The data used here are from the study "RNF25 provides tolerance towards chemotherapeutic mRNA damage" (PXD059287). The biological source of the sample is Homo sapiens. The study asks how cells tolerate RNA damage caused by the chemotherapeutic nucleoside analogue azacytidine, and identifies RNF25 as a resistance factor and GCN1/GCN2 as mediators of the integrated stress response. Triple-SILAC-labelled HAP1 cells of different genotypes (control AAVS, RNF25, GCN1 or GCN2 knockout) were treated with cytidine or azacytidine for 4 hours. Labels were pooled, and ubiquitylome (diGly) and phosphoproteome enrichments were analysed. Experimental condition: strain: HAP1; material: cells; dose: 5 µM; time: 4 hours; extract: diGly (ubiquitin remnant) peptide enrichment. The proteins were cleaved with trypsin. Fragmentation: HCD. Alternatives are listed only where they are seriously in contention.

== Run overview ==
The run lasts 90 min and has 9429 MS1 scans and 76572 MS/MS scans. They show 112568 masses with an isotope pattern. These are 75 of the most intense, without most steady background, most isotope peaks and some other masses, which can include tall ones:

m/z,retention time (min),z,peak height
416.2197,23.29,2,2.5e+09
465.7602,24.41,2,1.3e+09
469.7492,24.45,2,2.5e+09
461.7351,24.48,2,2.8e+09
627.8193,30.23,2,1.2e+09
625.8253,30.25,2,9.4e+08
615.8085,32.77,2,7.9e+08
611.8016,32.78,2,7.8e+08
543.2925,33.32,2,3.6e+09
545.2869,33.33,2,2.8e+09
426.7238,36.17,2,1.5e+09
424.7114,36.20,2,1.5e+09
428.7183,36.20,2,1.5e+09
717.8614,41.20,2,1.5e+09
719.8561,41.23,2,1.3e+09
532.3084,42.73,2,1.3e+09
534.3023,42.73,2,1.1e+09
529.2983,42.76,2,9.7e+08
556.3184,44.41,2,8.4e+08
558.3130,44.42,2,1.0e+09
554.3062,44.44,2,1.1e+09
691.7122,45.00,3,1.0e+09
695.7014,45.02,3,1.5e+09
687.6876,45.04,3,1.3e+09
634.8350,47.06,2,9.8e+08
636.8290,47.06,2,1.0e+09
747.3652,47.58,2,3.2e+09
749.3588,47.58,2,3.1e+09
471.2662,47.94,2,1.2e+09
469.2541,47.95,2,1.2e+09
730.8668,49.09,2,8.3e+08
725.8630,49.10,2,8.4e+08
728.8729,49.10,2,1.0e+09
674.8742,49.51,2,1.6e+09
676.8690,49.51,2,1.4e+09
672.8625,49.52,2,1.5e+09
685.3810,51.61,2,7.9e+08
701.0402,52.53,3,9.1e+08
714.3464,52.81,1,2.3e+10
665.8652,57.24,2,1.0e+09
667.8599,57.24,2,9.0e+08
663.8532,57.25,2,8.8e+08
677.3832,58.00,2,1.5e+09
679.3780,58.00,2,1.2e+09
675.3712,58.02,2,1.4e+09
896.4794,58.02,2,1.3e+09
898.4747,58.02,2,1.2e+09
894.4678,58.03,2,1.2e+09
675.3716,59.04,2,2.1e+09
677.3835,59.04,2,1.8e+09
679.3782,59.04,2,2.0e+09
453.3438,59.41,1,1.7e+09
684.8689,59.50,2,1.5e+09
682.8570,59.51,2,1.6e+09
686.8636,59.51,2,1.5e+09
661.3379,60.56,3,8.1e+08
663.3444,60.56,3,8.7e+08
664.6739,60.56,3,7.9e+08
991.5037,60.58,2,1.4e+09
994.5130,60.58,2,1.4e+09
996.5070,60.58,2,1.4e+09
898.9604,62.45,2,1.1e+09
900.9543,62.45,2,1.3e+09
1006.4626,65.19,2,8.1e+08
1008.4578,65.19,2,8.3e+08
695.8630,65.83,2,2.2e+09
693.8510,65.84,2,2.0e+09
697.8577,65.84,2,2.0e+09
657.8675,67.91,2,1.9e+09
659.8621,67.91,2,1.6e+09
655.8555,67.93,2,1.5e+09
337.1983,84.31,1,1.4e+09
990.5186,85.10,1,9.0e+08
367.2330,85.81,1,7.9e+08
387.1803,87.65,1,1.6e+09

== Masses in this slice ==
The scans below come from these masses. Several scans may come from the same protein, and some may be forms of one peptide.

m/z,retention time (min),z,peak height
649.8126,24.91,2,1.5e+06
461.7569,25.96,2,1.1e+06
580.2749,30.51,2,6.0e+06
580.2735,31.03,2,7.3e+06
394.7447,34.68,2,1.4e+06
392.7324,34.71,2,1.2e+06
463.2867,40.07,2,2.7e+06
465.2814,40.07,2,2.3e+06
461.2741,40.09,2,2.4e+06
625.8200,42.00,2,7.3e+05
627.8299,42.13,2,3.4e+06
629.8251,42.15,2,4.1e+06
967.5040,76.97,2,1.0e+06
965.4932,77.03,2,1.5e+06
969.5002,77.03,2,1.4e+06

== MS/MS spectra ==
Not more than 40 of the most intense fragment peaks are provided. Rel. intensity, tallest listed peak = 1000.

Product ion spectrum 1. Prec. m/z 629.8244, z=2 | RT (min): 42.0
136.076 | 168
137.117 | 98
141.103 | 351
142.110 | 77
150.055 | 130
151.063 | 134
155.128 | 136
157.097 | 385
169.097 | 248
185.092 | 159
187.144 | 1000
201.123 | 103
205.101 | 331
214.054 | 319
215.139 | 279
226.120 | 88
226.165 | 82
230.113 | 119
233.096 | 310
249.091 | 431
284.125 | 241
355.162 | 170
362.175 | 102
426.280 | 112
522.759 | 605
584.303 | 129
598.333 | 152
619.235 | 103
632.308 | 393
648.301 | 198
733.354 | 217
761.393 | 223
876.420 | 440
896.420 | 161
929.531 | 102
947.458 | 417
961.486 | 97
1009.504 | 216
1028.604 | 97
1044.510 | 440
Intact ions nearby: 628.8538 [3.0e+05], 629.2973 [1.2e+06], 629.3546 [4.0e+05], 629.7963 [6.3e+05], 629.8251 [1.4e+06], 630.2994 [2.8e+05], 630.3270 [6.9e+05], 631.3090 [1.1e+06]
Best match: TLPADYGDSLAK(+8)
Reliability: 99%
Peak labels:
136.076 | 168 imm(Y)
137.117 | 98 y1-H2O
141.103 | 351 int(PA-CO)
142.110 | 77 unassigned
150.055 | 130 unassigned
151.063 | 134 unassigned
155.128 | 136 y1
157.097 | 385 unassigned
169.097 | 248 int(PA)
185.092 | 159 unassigned
187.144 | 1000 a2
201.123 | 103 int(SL)
205.101 | 331 unassigned
214.054 | 319 unassigned
215.139 | 279 b2
226.120 | 88 unassigned
226.165 | 82 y2
230.113 | 119 unassigned
233.096 | 310 unassigned
249.091 | 431 unassigned
284.125 | 241 int(PAD)
355.162 | 170 unassigned
362.175 | 102 unassigned
426.280 | 112 y4
522.759 | 605 y10++
584.303 | 129 unassigned
598.333 | 152 y6
619.235 | 103 int(PADYGD)
632.308 | 393 unassigned
648.301 | 198 unassigned
733.354 | 217 unassigned
761.393 | 223 y7
876.420 | 440 y8
896.420 | 161 unassigned
929.531 | 102 unassigned
947.458 | 417 y9
961.486 | 97 unassigned
1009.504 | 216 unassigned
1028.604 | 97 unassigned
1044.510 | 440 y10

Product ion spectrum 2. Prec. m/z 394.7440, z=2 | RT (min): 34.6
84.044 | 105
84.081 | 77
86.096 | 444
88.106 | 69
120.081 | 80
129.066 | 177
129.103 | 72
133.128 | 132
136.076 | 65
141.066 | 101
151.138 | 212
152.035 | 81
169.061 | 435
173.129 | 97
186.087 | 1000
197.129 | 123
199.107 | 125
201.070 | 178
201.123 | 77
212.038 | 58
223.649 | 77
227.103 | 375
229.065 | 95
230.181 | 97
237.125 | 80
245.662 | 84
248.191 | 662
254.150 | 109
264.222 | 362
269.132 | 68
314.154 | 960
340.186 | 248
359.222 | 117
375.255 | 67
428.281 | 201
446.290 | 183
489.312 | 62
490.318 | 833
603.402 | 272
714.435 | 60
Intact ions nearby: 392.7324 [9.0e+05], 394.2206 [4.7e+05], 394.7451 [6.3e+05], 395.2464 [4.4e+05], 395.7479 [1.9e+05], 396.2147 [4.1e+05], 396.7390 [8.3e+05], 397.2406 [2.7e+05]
Best match: GQIPEIK(+4)
Reliability: 98%
Peak labels:
84.044 | 105 imm(E-H2O)
84.081 | 77 unassigned
86.096 | 444 imm(L/I)
88.106 | 69 unassigned
120.081 | 80 unassigned
129.066 | 177 unassigned
129.103 | 72 unassigned
133.128 | 132 y1-H2O
136.076 | 65 unassigned
141.066 | 101 unassigned
151.138 | 212 y1
152.035 | 81 unassigned
169.061 | 435 b2-NH3
173.129 | 97 unassigned
186.087 | 1000 b2
197.129 | 123 unassigned
199.107 | 125 int(PE-CO)
201.070 | 178 unassigned
201.123 | 77 unassigned
212.038 | 58 unassigned
223.649 | 77 unassigned
227.103 | 375 int(PE)
229.065 | 95 unassigned
230.181 | 97 unassigned
237.125 | 80 unassigned
245.662 | 84 y4++
248.191 | 662 unassigned
254.150 | 109 unassigned
264.222 | 362 y2
269.132 | 68 unassigned
314.154 | 960 unassigned
340.186 | 248 int(IPE)
359.222 | 117 unassigned
375.255 | 67 y3-H2O
428.281 | 201 unassigned
446.290 | 183 unassigned
489.312 | 62 unassigned
490.318 | 833 y4
603.402 | 272 y5
714.435 | 60 y6-NH3

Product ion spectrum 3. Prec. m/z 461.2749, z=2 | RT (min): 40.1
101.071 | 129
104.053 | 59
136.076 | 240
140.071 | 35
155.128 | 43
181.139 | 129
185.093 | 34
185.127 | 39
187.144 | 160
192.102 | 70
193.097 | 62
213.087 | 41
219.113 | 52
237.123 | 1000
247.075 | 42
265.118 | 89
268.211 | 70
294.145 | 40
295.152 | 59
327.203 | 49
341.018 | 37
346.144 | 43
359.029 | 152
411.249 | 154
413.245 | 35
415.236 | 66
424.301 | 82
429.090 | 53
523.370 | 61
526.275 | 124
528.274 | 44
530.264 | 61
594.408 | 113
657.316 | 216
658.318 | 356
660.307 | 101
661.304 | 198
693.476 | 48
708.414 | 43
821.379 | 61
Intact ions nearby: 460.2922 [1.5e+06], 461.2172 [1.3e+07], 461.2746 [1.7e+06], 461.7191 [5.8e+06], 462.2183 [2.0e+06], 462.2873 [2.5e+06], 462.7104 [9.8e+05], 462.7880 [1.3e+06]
Best match: TIVINYAK
Reliability: 60%
Peak labels:
101.071 | 129 unassigned
104.053 | 59 unassigned
136.076 | 240 imm(Y)
140.071 | 35 unassigned
155.128 | 43 unassigned
181.139 | 129 unassigned
185.093 | 34 unassigned
185.127 | 39 unassigned
187.144 | 160 a2
192.102 | 70 unassigned
193.097 | 62 unassigned
213.087 | 41 unassigned
219.113 | 52 unassigned
237.123 | 1000 unassigned
247.075 | 42 unassigned
265.118 | 89 unassigned
268.211 | 70 unassigned
294.145 | 40 unassigned
295.152 | 59 unassigned
327.203 | 49 unassigned
341.018 | 37 unassigned
346.144 | 43 unassigned
359.029 | 152 unassigned
411.249 | 154 unassigned
413.245 | 35 unassigned
415.236 | 66 unassigned
424.301 | 82 unassigned
429.090 | 53 unassigned
523.370 | 61 unassigned
526.275 | 124 unassigned
528.274 | 44 unassigned
530.264 | 61 unassigned
594.408 | 113 unassigned
657.316 | 216 unassigned
658.318 | 356 unassigned
660.307 | 101 unassigned
661.304 | 198 unassigned
693.476 | 48 unassigned
708.414 | 43 unassigned
821.379 | 61 unassigned

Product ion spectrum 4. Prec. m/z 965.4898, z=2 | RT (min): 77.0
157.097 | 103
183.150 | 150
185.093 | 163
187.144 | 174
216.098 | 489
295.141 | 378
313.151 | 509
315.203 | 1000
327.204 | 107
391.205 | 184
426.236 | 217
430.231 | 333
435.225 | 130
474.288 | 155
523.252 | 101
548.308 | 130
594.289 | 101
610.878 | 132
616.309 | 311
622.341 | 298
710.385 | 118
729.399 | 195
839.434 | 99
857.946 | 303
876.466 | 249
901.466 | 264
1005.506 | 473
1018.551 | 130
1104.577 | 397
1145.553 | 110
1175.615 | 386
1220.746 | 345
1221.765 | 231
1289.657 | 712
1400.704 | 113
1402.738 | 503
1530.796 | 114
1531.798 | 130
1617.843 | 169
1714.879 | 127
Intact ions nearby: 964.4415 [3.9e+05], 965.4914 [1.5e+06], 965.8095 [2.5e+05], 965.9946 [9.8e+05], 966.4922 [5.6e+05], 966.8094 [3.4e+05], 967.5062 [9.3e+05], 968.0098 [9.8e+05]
Best match: TNPSQLNAVEFLWDPAK
Reliability: 99%
Peak labels:
157.097 | 103 int(PS-CO)
183.150 | 150 unassigned
185.093 | 163 int(PS)
187.144 | 174 unassigned
216.098 | 489 b2
295.141 | 378 b3-H2O
313.151 | 509 b3
315.203 | 1000 y3
327.204 | 107 unassigned
391.205 | 184 unassigned
426.236 | 217 int(PSQL)
430.231 | 333 y4
435.225 | 130 unassigned
474.288 | 155 unassigned
523.252 | 101 unassigned
548.308 | 130 unassigned
594.289 | 101 unassigned
610.878 | 132 unassigned
616.309 | 311 y5
622.341 | 298 unassigned
710.385 | 118 unassigned
729.399 | 195 y6
839.434 | 99 unassigned
857.946 | 303 y15++
876.466 | 249 y7
901.466 | 264 unassigned
1005.506 | 473 y8
1018.551 | 130 unassigned
1104.577 | 397 y9
1145.553 | 110 unassigned
1175.615 | 386 y10
1220.746 | 345 unassigned
1221.765 | 231 unassigned
1289.657 | 712 y11
1400.704 | 113 unassigned
1402.738 | 503 y12
1530.796 | 114 y13
1531.798 | 130 y13 13C
1617.843 | 169 y14
1714.879 | 127 y15

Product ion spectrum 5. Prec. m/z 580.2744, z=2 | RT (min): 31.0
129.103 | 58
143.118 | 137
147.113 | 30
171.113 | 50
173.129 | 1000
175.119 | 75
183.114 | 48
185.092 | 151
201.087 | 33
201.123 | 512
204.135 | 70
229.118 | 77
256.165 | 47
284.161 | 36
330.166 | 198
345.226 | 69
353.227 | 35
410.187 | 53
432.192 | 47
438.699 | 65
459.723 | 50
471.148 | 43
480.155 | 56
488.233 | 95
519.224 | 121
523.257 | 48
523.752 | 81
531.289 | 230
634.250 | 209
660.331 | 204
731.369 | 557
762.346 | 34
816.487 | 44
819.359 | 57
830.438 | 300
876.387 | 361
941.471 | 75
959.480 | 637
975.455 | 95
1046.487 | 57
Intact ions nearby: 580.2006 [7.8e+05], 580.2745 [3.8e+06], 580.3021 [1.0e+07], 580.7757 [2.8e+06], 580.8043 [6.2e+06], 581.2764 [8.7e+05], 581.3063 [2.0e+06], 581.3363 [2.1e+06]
Best match: [+42.0106]-AAVK[+114.0429]DSC[+125.0477]GK
Reliability: 90%
Peak labels:
129.103 | 58 y1-H2O
143.118 | 137 unassigned
147.113 | 30 y1
171.113 | 50 unassigned
173.129 | 1000 unassigned
175.119 | 75 unassigned
183.114 | 48 unassigned
185.092 | 151 b2
201.087 | 33 unassigned
201.123 | 512 unassigned
204.135 | 70 y2
229.118 | 77 unassigned
256.165 | 47 a3
284.161 | 36 b3
330.166 | 198 unassigned
345.226 | 69 unassigned
353.227 | 35 unassigned
410.187 | 53 unassigned
432.192 | 47 y3
438.699 | 65 y6++
459.723 | 50 unassigned
471.148 | 43 unassigned
480.155 | 56 unassigned
488.233 | 95 y7++
519.224 | 121 y4
523.257 | 48 unassigned
523.752 | 81 y8++
531.289 | 230 unassigned
634.250 | 209 y5
660.331 | 204 unassigned
731.369 | 557 unassigned
762.346 | 34 unassigned
816.487 | 44 unassigned
819.359 | 57 unassigned
830.438 | 300 unassigned
876.387 | 361 y6
941.471 | 75 unassigned
959.480 | 637 unassigned
975.455 | 95 y7
1046.487 | 57 y8
Probable co-eluting peptide: TVEVAEGEAVR [z=2] - 175.119 is y1, 201.123 is b2, 330.166 is b3, 345.226 is y3, 531.289 is y5, 660.331 is y6, 731.369 is y7, 830.438 is y8, 959.480 is y9

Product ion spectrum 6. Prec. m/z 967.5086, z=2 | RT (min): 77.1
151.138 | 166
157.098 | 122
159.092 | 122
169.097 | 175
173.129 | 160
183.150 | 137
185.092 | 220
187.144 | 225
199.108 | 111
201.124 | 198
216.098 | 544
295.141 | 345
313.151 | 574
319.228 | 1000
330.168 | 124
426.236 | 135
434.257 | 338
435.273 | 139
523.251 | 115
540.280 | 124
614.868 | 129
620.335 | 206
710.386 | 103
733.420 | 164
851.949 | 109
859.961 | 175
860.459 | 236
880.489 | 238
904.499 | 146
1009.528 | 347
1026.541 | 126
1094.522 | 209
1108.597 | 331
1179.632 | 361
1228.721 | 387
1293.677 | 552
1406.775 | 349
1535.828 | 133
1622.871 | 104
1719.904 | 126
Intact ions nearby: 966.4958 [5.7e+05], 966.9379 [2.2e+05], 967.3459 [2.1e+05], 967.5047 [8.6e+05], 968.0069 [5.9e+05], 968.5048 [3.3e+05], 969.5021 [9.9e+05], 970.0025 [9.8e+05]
Against scan 4, this peptide measures about 4.04 Da heavier. Shared peaks include scan 4's b2 and b3. Shifted by that mass: scan 4's y5 to 620.335, y6 to 733.420, y7 to 880.489, y8 to 1009.528, y9 to 1108.597.
Best match: TNPSQLNAVEFLWDPAK(+4)
Reliability: 99%
Peak labels:
151.138 | 166 y1
157.098 | 122 int(PS-CO)
159.092 | 122 imm(W)
169.097 | 175 int(PA)
173.129 | 160 unassigned
183.150 | 137 unassigned
185.092 | 220 int(PS)
187.144 | 225 unassigned
199.108 | 111 unassigned
201.124 | 198 unassigned
216.098 | 544 b2
295.141 | 345 b3-H2O
313.151 | 574 b3
319.228 | 1000 y3
330.168 | 124 unassigned
426.236 | 135 int(PSQL)
434.257 | 338 y4
435.273 | 139 unassigned
523.251 | 115 unassigned
540.280 | 124 int(PSQLN)
614.868 | 129 unassigned
620.335 | 206 y5
710.386 | 103 unassigned
733.420 | 164 y6
851.949 | 109 unassigned
859.961 | 175 y15++
860.459 | 236 y15++ 13C
880.489 | 238 y7
904.499 | 146 unassigned
1009.528 | 347 y8
1026.541 | 126 unassigned
1094.522 | 209 unassigned
1108.597 | 331 y9
1179.632 | 361 y10
1228.721 | 387 unassigned
1293.677 | 552 y11
1406.775 | 349 y12
1535.828 | 133 unassigned
1622.871 | 104 unassigned
1719.904 | 126 unassigned

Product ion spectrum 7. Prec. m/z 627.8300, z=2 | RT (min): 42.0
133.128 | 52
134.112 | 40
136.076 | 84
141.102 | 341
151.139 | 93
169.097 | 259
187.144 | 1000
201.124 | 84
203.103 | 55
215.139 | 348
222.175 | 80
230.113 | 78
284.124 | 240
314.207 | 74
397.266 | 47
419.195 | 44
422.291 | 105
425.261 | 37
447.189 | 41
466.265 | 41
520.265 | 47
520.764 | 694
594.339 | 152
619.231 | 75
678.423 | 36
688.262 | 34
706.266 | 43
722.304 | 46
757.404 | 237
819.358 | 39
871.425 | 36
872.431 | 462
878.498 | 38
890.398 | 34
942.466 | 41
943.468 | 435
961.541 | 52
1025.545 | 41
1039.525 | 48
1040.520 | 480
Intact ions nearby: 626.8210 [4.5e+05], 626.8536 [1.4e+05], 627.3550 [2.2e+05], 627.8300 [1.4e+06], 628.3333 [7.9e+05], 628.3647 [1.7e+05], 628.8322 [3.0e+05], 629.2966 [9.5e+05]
Relative to scan 1, the neutral mass is about 3.99 Da lighter. Recurring here: scan 1's b2. Moved by the same mass: that scan's y1 to 151.139, y2 to 222.175, y4 to 422.291, y6 to 594.339, y7 to 757.404.
Best match: TLPADYGDSLAK(+4)
Reliability: 99%
Peak labels:
133.128 | 52 y1-H2O
134.112 | 40 y1-NH3
136.076 | 84 imm(Y)
141.102 | 341 int(PA-CO)
151.139 | 93 y1
169.097 | 259 int(PA)
187.144 | 1000 a2
201.124 | 84 int(SL)
203.103 | 55 unassigned
215.139 | 348 b2
222.175 | 80 y2
230.113 | 78 unassigned
284.124 | 240 int(PAD)
314.207 | 74 unassigned
397.266 | 47 unassigned
419.195 | 44 unassigned
422.291 | 105 y4
425.261 | 37 unassigned
447.189 | 41 int(PADY)
466.265 | 41 unassigned
520.265 | 47 unassigned
520.764 | 694 y10++
594.339 | 152 y6
619.231 | 75 unassigned
678.423 | 36 unassigned
688.262 | 34 unassigned
706.266 | 43 unassigned
722.304 | 46 unassigned
757.404 | 237 y7
819.358 | 39 unassigned
871.425 | 36 unassigned
872.431 | 462 y8
878.498 | 38 unassigned
890.398 | 34 unassigned
942.466 | 41 unassigned
943.468 | 435 y9
961.541 | 52 unassigned
1025.545 | 41 unassigned
1039.525 | 48 unassigned
1040.520 | 480 y10

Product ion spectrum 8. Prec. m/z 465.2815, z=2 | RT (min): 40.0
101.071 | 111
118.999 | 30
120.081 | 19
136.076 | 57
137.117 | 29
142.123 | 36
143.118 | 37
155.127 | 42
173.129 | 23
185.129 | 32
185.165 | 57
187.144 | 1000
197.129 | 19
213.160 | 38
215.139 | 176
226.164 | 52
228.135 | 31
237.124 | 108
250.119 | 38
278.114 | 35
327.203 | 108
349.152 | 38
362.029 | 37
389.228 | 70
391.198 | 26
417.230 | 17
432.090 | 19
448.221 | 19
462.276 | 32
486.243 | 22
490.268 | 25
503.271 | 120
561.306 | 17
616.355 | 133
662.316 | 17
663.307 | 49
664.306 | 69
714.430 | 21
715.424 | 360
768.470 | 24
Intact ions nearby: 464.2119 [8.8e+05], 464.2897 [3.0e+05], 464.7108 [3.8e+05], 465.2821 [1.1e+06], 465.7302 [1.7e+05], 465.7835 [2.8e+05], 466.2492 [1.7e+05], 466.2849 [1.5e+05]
Best match: TIVINYAK(+8)
Reliability: 99%
Peak labels:
101.071 | 111 unassigned
118.999 | 30 unassigned
120.081 | 19 unassigned
136.076 | 57 imm(Y)
137.117 | 29 y1-H2O
142.123 | 36 unassigned
143.118 | 37 unassigned
155.127 | 42 y1
173.129 | 23 unassigned
185.129 | 32 unassigned
185.165 | 57 int(IV-CO)
187.144 | 1000 a2
197.129 | 19 b2-H2O
213.160 | 38 int(IV)
215.139 | 176 b2
226.164 | 52 y2
228.135 | 31 int(IN)
237.124 | 108 unassigned
250.119 | 38 int(NY-CO)
278.114 | 35 int(NY)
327.203 | 108 int(VIN)
349.152 | 38 int(NYA)
362.029 | 37 unassigned
389.228 | 70 y3
391.198 | 26 int(INY)
417.230 | 17 unassigned
432.090 | 19 unassigned
448.221 | 19 unassigned
462.276 | 32 unassigned
486.243 | 22 y4-NH3
490.268 | 25 int(VINY)
503.271 | 120 y4
561.306 | 17 unassigned
616.355 | 133 y5
662.316 | 17 unassigned
663.307 | 49 unassigned
664.306 | 69 unassigned
714.430 | 21 unassigned
715.424 | 360 y6
768.470 | 24 unassigned

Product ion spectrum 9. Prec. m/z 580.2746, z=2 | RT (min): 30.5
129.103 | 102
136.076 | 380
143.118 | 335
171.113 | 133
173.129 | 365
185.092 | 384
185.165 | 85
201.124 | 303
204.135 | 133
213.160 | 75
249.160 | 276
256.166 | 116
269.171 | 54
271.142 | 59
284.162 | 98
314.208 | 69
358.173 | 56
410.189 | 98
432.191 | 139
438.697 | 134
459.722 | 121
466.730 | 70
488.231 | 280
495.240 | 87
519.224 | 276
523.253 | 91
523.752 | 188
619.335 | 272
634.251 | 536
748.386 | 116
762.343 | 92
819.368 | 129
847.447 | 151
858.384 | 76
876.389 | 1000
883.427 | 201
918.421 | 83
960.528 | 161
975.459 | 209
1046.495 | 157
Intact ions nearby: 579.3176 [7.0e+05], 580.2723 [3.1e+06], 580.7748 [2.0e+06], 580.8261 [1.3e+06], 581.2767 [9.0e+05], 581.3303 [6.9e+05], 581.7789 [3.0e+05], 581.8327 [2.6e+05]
The same precursor as scan 5. The peaks in common include that scan's y4, y5, y6, y6++, y7, y7++, y8 and y8++.
Best match: [+42.0106]-AAVK[+114.0429]DSC[+125.0477]GK
Reliability: 90%
Peak labels:
129.103 | 102 y1-H2O
136.076 | 380 unassigned
143.118 | 335 int(AV-CO)
171.113 | 133 int(AV)
173.129 | 365 unassigned
185.092 | 384 b2
185.165 | 85 unassigned
201.124 | 303 unassigned
204.135 | 133 y2
213.160 | 75 unassigned
249.160 | 276 unassigned
256.166 | 116 a3
269.171 | 54 unassigned
271.142 | 59 unassigned
284.162 | 98 b3
314.208 | 69 unassigned
358.173 | 56 int(K[+114.0429]D)
410.189 | 98 unassigned
432.191 | 139 y3
438.697 | 134 y6++
459.722 | 121 unassigned
466.730 | 70 unassigned
488.231 | 280 y7++
495.240 | 87 unassigned
519.224 | 276 y4
523.253 | 91 unassigned
523.752 | 188 y8++
619.335 | 272 unassigned
634.251 | 536 y5
748.386 | 116 unassigned
762.343 | 92 unassigned
819.368 | 129 unassigned
847.447 | 151 unassigned
858.384 | 76 y6-H2O
876.389 | 1000 y6
883.427 | 201 unassigned
918.421 | 83 unassigned
960.528 | 161 unassigned
975.459 | 209 y7
1046.495 | 157 y8

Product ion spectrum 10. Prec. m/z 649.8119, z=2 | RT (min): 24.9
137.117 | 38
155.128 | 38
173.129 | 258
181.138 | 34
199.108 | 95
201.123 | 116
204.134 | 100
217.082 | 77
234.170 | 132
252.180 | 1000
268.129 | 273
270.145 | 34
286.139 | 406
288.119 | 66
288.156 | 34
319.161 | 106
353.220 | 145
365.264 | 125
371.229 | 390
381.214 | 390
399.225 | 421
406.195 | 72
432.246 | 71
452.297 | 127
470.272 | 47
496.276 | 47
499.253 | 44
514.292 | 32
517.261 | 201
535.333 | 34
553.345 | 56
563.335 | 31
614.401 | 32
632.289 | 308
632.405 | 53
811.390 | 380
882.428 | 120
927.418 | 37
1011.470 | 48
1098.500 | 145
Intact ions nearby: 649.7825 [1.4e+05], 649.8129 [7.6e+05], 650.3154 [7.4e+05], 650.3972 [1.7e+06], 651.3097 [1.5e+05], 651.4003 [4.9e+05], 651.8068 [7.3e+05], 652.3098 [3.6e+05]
Best match: SLSEAPEDTSTR(+6)
Reliability: 99%
Peak labels:
137.117 | 38 unassigned
155.128 | 38 unassigned
173.129 | 258 a2
181.138 | 34 y1
199.108 | 95 unassigned
201.123 | 116 b2
204.134 | 100 unassigned
217.082 | 77 unassigned
234.170 | 132 unassigned
252.180 | 1000 unassigned
268.129 | 273 unassigned
270.145 | 34 b3-H2O
286.139 | 406 unassigned
288.119 | 66 int(SEA)
288.156 | 34 b3
319.161 | 106 unassigned
353.220 | 145 unassigned
365.264 | 125 unassigned
371.229 | 390 unassigned
381.214 | 390 unassigned
399.225 | 421 unassigned
406.195 | 72 y7++
432.246 | 71 unassigned
452.297 | 127 unassigned
470.272 | 47 y4
496.276 | 47 unassigned
499.253 | 44 unassigned
514.292 | 32 unassigned
517.261 | 201 unassigned
535.333 | 34 unassigned
553.345 | 56 unassigned
563.335 | 31 unassigned
614.401 | 32 unassigned
632.289 | 308 unassigned
632.405 | 53 unassigned
811.390 | 380 y7
882.428 | 120 y8
927.418 | 37 unassigned
1011.470 | 48 y9
1098.500 | 145 y10

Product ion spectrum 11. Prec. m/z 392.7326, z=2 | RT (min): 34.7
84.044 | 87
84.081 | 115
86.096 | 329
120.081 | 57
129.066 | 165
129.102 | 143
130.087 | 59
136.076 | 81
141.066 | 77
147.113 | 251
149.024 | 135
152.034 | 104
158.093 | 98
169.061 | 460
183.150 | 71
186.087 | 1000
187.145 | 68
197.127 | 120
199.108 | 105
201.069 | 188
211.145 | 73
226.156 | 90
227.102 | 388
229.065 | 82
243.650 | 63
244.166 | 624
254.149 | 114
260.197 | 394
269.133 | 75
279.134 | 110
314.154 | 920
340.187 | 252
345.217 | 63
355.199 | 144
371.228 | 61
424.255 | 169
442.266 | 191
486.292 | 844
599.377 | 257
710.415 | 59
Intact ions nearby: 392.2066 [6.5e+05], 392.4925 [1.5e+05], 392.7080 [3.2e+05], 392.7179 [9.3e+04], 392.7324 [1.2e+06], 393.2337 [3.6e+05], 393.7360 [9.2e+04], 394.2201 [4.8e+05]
Against scan 2, this peptide measures about 4.02 Da lighter. The peaks in common include that scan's b2. Moved by the same mass, divided by the ion's charge: that scan's y1 to 147.113, y2 to 260.197, y4 to 486.292, y4++ to 243.650, y5 to 599.377.
Best match: GQIPEIK
Reliability: 95%
Peak labels:
84.044 | 87 imm(E-H2O)
84.081 | 115 imm(K-NH3)
86.096 | 329 imm(L/I)
120.081 | 57 unassigned
129.066 | 165 unassigned
129.102 | 143 y1-H2O
130.087 | 59 y1-NH3
136.076 | 81 unassigned
141.066 | 77 unassigned
147.113 | 251 y1
149.024 | 135 unassigned
152.034 | 104 unassigned
158.093 | 98 a2
169.061 | 460 b2-NH3
183.150 | 71 int(IP-CO)
186.087 | 1000 b2
187.145 | 68 unassigned
197.127 | 120 unassigned
199.108 | 105 int(PE-CO)
201.069 | 188 unassigned
211.145 | 73 int(IP)
226.156 | 90 unassigned
227.102 | 388 int(PE)
229.065 | 82 unassigned
243.650 | 63 y4++
244.166 | 624 unassigned
254.149 | 114 unassigned
260.197 | 394 y2
269.133 | 75 unassigned
279.134 | 110 unassigned
314.154 | 920 unassigned
340.187 | 252 int(IPE)
345.217 | 63 unassigned
355.199 | 144 unassigned
371.228 | 61 y3-H2O
424.255 | 169 unassigned
442.266 | 191 unassigned
486.292 | 844 y4
599.377 | 257 y5
710.415 | 59 y6-NH3

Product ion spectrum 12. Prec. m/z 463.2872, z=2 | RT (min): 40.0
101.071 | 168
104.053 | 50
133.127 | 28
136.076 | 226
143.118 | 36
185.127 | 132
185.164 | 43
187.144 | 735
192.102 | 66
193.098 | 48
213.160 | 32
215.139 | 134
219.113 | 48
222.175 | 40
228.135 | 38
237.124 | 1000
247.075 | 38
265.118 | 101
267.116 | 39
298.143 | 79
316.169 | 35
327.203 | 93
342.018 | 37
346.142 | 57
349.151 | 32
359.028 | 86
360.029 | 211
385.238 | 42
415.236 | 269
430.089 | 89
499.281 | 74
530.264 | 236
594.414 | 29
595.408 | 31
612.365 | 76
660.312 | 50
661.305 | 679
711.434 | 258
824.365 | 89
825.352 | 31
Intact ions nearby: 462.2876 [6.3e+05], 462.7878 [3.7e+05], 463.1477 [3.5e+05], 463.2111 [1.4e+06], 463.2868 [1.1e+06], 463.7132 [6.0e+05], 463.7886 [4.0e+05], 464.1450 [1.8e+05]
Compared with scan 8, the neutral mass is about 3.99 Da lighter. Shared peaks include that scan's b2. Shifted by that mass: that scan's y2 to 222.175, y3 to 385.238, y4 to 499.281, y5 to 612.365, y6 to 711.434.
Best match: TIVINYAK(+4)
Reliability: 90%
Peak labels:
101.071 | 168 unassigned
104.053 | 50 unassigned
133.127 | 28 y1-H2O
136.076 | 226 imm(Y)
143.118 | 36 unassigned
185.127 | 132 unassigned
185.164 | 43 unassigned
187.144 | 735 a2
192.102 | 66 unassigned
193.098 | 48 unassigned
213.160 | 32 unassigned
215.139 | 134 b2
219.113 | 48 unassigned
222.175 | 40 y2
228.135 | 38 unassigned
237.124 | 1000 unassigned
247.075 | 38 unassigned
265.118 | 101 unassigned
267.116 | 39 unassigned
298.143 | 79 unassigned
316.169 | 35 unassigned
327.203 | 93 int(VIN)
342.018 | 37 unassigned
346.142 | 57 unassigned
349.151 | 32 int(NYA)
359.028 | 86 unassigned
360.029 | 211 unassigned
385.238 | 42 y3
415.236 | 269 unassigned
430.089 | 89 unassigned
499.281 | 74 y4
530.264 | 236 unassigned
594.414 | 29 unassigned
595.408 | 31 unassigned
612.365 | 76 y5
660.312 | 50 unassigned
661.305 | 679 unassigned
711.434 | 258 y6
824.365 | 89 unassigned
825.352 | 31 unassigned

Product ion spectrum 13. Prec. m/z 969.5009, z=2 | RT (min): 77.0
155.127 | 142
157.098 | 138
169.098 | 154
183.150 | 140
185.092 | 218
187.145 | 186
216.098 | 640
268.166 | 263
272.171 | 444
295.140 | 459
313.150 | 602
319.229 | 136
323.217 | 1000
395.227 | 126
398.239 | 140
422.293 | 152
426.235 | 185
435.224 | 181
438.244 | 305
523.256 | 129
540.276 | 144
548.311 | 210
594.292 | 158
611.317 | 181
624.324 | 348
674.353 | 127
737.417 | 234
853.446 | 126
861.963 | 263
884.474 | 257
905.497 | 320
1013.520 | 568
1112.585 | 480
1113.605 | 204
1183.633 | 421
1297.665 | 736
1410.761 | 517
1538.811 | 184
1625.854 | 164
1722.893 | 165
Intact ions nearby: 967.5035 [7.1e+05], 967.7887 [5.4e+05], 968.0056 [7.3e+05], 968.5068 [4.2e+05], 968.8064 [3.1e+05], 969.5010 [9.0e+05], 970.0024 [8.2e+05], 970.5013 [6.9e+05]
Compared with scan 4, the neutral mass is about 8.02 Da heavier. Recurring here: that scan's b2 and b3. Moved by the same mass: scan 4's y3 to 323.217, y4 to 438.244, y5 to 624.324, y6 to 737.417, y7 to 884.474.
Best match: TNPSQLNAVEFLWDPAK(+8)
Reliability: 99%
Peak labels:
155.127 | 142 y1
157.098 | 138 int(PS-CO)
169.098 | 154 int(PA)
183.150 | 140 unassigned
185.092 | 218 int(PS)
187.145 | 186 unassigned
216.098 | 640 b2
268.166 | 263 unassigned
272.171 | 444 unassigned
295.140 | 459 b3-H2O
313.150 | 602 b3
319.229 | 136 unassigned
323.217 | 1000 y3
395.227 | 126 unassigned
398.239 | 140 int(LNAV)
422.293 | 152 unassigned
426.235 | 185 int(PSQL)
435.224 | 181 unassigned
438.244 | 305 y4
523.256 | 129 unassigned
540.276 | 144 int(PSQLN)
548.311 | 210 unassigned
594.292 | 158 unassigned
611.317 | 181 int(PSQLNA)
624.324 | 348 y5
674.353 | 127 unassigned
737.417 | 234 y6
853.446 | 126 y15-NH3++
861.963 | 263 y15++
884.474 | 257 y7
905.497 | 320 unassigned
1013.520 | 568 y8
1112.585 | 480 y9
1113.605 | 204 unassigned
1183.633 | 421 y10
1297.665 | 736 y11
1410.761 | 517 y12
1538.811 | 184 y13
1625.854 | 164 y14
1722.893 | 165 y15

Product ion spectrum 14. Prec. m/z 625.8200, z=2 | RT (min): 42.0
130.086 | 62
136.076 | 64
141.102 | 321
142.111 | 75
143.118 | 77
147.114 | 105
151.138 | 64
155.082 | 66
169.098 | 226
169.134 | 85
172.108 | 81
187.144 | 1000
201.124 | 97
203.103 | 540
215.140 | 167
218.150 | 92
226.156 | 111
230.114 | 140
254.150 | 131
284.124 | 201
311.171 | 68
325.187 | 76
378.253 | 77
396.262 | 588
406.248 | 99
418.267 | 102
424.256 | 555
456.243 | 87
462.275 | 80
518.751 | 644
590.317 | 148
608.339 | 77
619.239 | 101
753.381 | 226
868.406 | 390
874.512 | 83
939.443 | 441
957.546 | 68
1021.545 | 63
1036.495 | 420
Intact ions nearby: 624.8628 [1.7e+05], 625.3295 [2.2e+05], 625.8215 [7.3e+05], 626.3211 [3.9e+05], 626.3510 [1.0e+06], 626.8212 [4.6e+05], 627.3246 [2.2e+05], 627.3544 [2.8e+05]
Relative to scan 7, this peptide measures about 4.02 Da lighter. Shared peaks include scan 7's b2. Shifted by that mass: scan 7's y1 to 147.114, y2 to 218.150, y4 to 418.267, y6 to 590.317, y7 to 753.381.
Best match: TLPADYGDSLAK
Reliability: 99%
Peak labels:
130.086 | 62 y1-NH3
136.076 | 64 imm(Y)
141.102 | 321 int(PA-CO)
142.111 | 75 unassigned
143.118 | 77 unassigned
147.114 | 105 y1
151.138 | 64 unassigned
155.082 | 66 unassigned
169.098 | 226 int(PA)
169.134 | 85 unassigned
172.108 | 81 unassigned
187.144 | 1000 a2
201.124 | 97 y2-NH3
203.103 | 540 unassigned
215.140 | 167 b2
218.150 | 92 y2
226.156 | 111 unassigned
230.114 | 140 unassigned
254.150 | 131 unassigned
284.124 | 201 int(PAD)
311.171 | 68 unassigned
325.187 | 76 unassigned
378.253 | 77 unassigned
396.262 | 588 unassigned
406.248 | 99 unassigned
418.267 | 102 y4
424.256 | 555 unassigned
456.243 | 87 unassigned
462.275 | 80 unassigned
518.751 | 644 y10++
590.317 | 148 y6
608.339 | 77 unassigned
619.239 | 101 int(PADYGD)
753.381 | 226 y7
868.406 | 390 y8
874.512 | 83 unassigned
939.443 | 441 y9
957.546 | 68 unassigned
1021.545 | 63 unassigned
1036.495 | 420 y10

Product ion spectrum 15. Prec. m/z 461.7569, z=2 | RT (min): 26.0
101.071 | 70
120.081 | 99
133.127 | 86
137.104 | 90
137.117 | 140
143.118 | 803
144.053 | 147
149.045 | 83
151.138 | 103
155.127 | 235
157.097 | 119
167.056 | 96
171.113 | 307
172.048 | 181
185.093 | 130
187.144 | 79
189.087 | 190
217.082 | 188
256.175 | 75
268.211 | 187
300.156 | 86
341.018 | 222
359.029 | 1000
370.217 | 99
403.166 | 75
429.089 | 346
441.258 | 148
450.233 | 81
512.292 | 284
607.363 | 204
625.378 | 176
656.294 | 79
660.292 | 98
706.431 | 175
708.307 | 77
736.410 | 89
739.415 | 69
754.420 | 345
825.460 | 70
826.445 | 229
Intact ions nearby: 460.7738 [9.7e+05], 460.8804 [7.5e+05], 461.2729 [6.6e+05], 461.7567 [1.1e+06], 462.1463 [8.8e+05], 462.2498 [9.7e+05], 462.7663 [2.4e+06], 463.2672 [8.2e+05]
Best match: SEVNLAQR(+6)
Reliability: 45%
Peak labels:
101.071 | 70 imm(Q)
120.081 | 99 unassigned
133.127 | 86 unassigned
137.104 | 90 unassigned
137.117 | 140 unassigned
143.118 | 803 unassigned
144.053 | 147 unassigned
149.045 | 83 unassigned
151.138 | 103 unassigned
155.127 | 235 unassigned
157.097 | 119 unassigned
167.056 | 96 unassigned
171.113 | 307 unassigned
172.048 | 181 unassigned
185.093 | 130 unassigned
187.144 | 79 unassigned
189.087 | 190 a2
217.082 | 188 b2
256.175 | 75 unassigned
268.211 | 187 unassigned
300.156 | 86 unassigned
341.018 | 222 unassigned
359.029 | 1000 unassigned
370.217 | 99 unassigned
403.166 | 75 unassigned
429.089 | 346 unassigned
441.258 | 148 unassigned
450.233 | 81 unassigned
512.292 | 284 unassigned
607.363 | 204 y5
625.378 | 176 unassigned
656.294 | 79 unassigned
660.292 | 98 unassigned
706.431 | 175 y6
708.307 | 77 unassigned
736.410 | 89 unassigned
739.415 | 69 unassigned
754.420 | 345 unassigned
825.460 | 70 unassigned
826.445 | 229 unassigned

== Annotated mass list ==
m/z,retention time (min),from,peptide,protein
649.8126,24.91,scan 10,SLSEAPEDTSTR(+6),EIF2D
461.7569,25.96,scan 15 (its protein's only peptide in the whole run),SEVNLAQR(+6) (only a guess),"NCBP3, if the peptide is right (rests on one peptide)"
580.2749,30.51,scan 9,[+42.0106]-AAVK[+114.0429]DSC[+125.0477]GK,VBP1
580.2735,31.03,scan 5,[+42.0106]-AAVK[+114.0429]DSC[+125.0477]GK,VBP1
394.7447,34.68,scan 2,GQIPEIK(+4),VBP1
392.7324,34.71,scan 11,GQIPEIK,VBP1
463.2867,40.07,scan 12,TIVINYAK(+4),EIF2D
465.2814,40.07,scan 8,TIVINYAK(+8),EIF2D
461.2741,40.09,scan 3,TIVINYAK (uncertain),"EIF2D, if the peptide is right"
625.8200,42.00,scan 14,TLPADYGDSLAK,UBP1
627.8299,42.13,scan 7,TLPADYGDSLAK(+4),UBP1
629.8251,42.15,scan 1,TLPADYGDSLAK(+8),UBP1
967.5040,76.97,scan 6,TNPSQLNAVEFLWDPAK(+4),UBP1
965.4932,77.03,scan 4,TNPSQLNAVEFLWDPAK,UBP1
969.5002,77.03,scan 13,TNPSQLNAVEFLWDPAK(+8),UBP1

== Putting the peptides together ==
- Scans 1, 4, 6, 7, 13 and 14: 2 peptides of Upstream-binding protein 1 (UBP1, Q9NZI7). These scans cover residues 162-178 and 295-306 of its 540 residues.
- Scans 2, 5, 9 and 11: 2 peptides of Prefoldin subunit 3 (VBP1, P61758). These scans cover residues 2-10 and 76-82 of its 197 residues.
- Scans 8, 10 and 12: 2 peptides of Eukaryotic translation initiation factor 2D (EIF2D, P41214). These scans cover residues 237-248 and 413-420 of its 584 residues. Scan 3 may belong here too.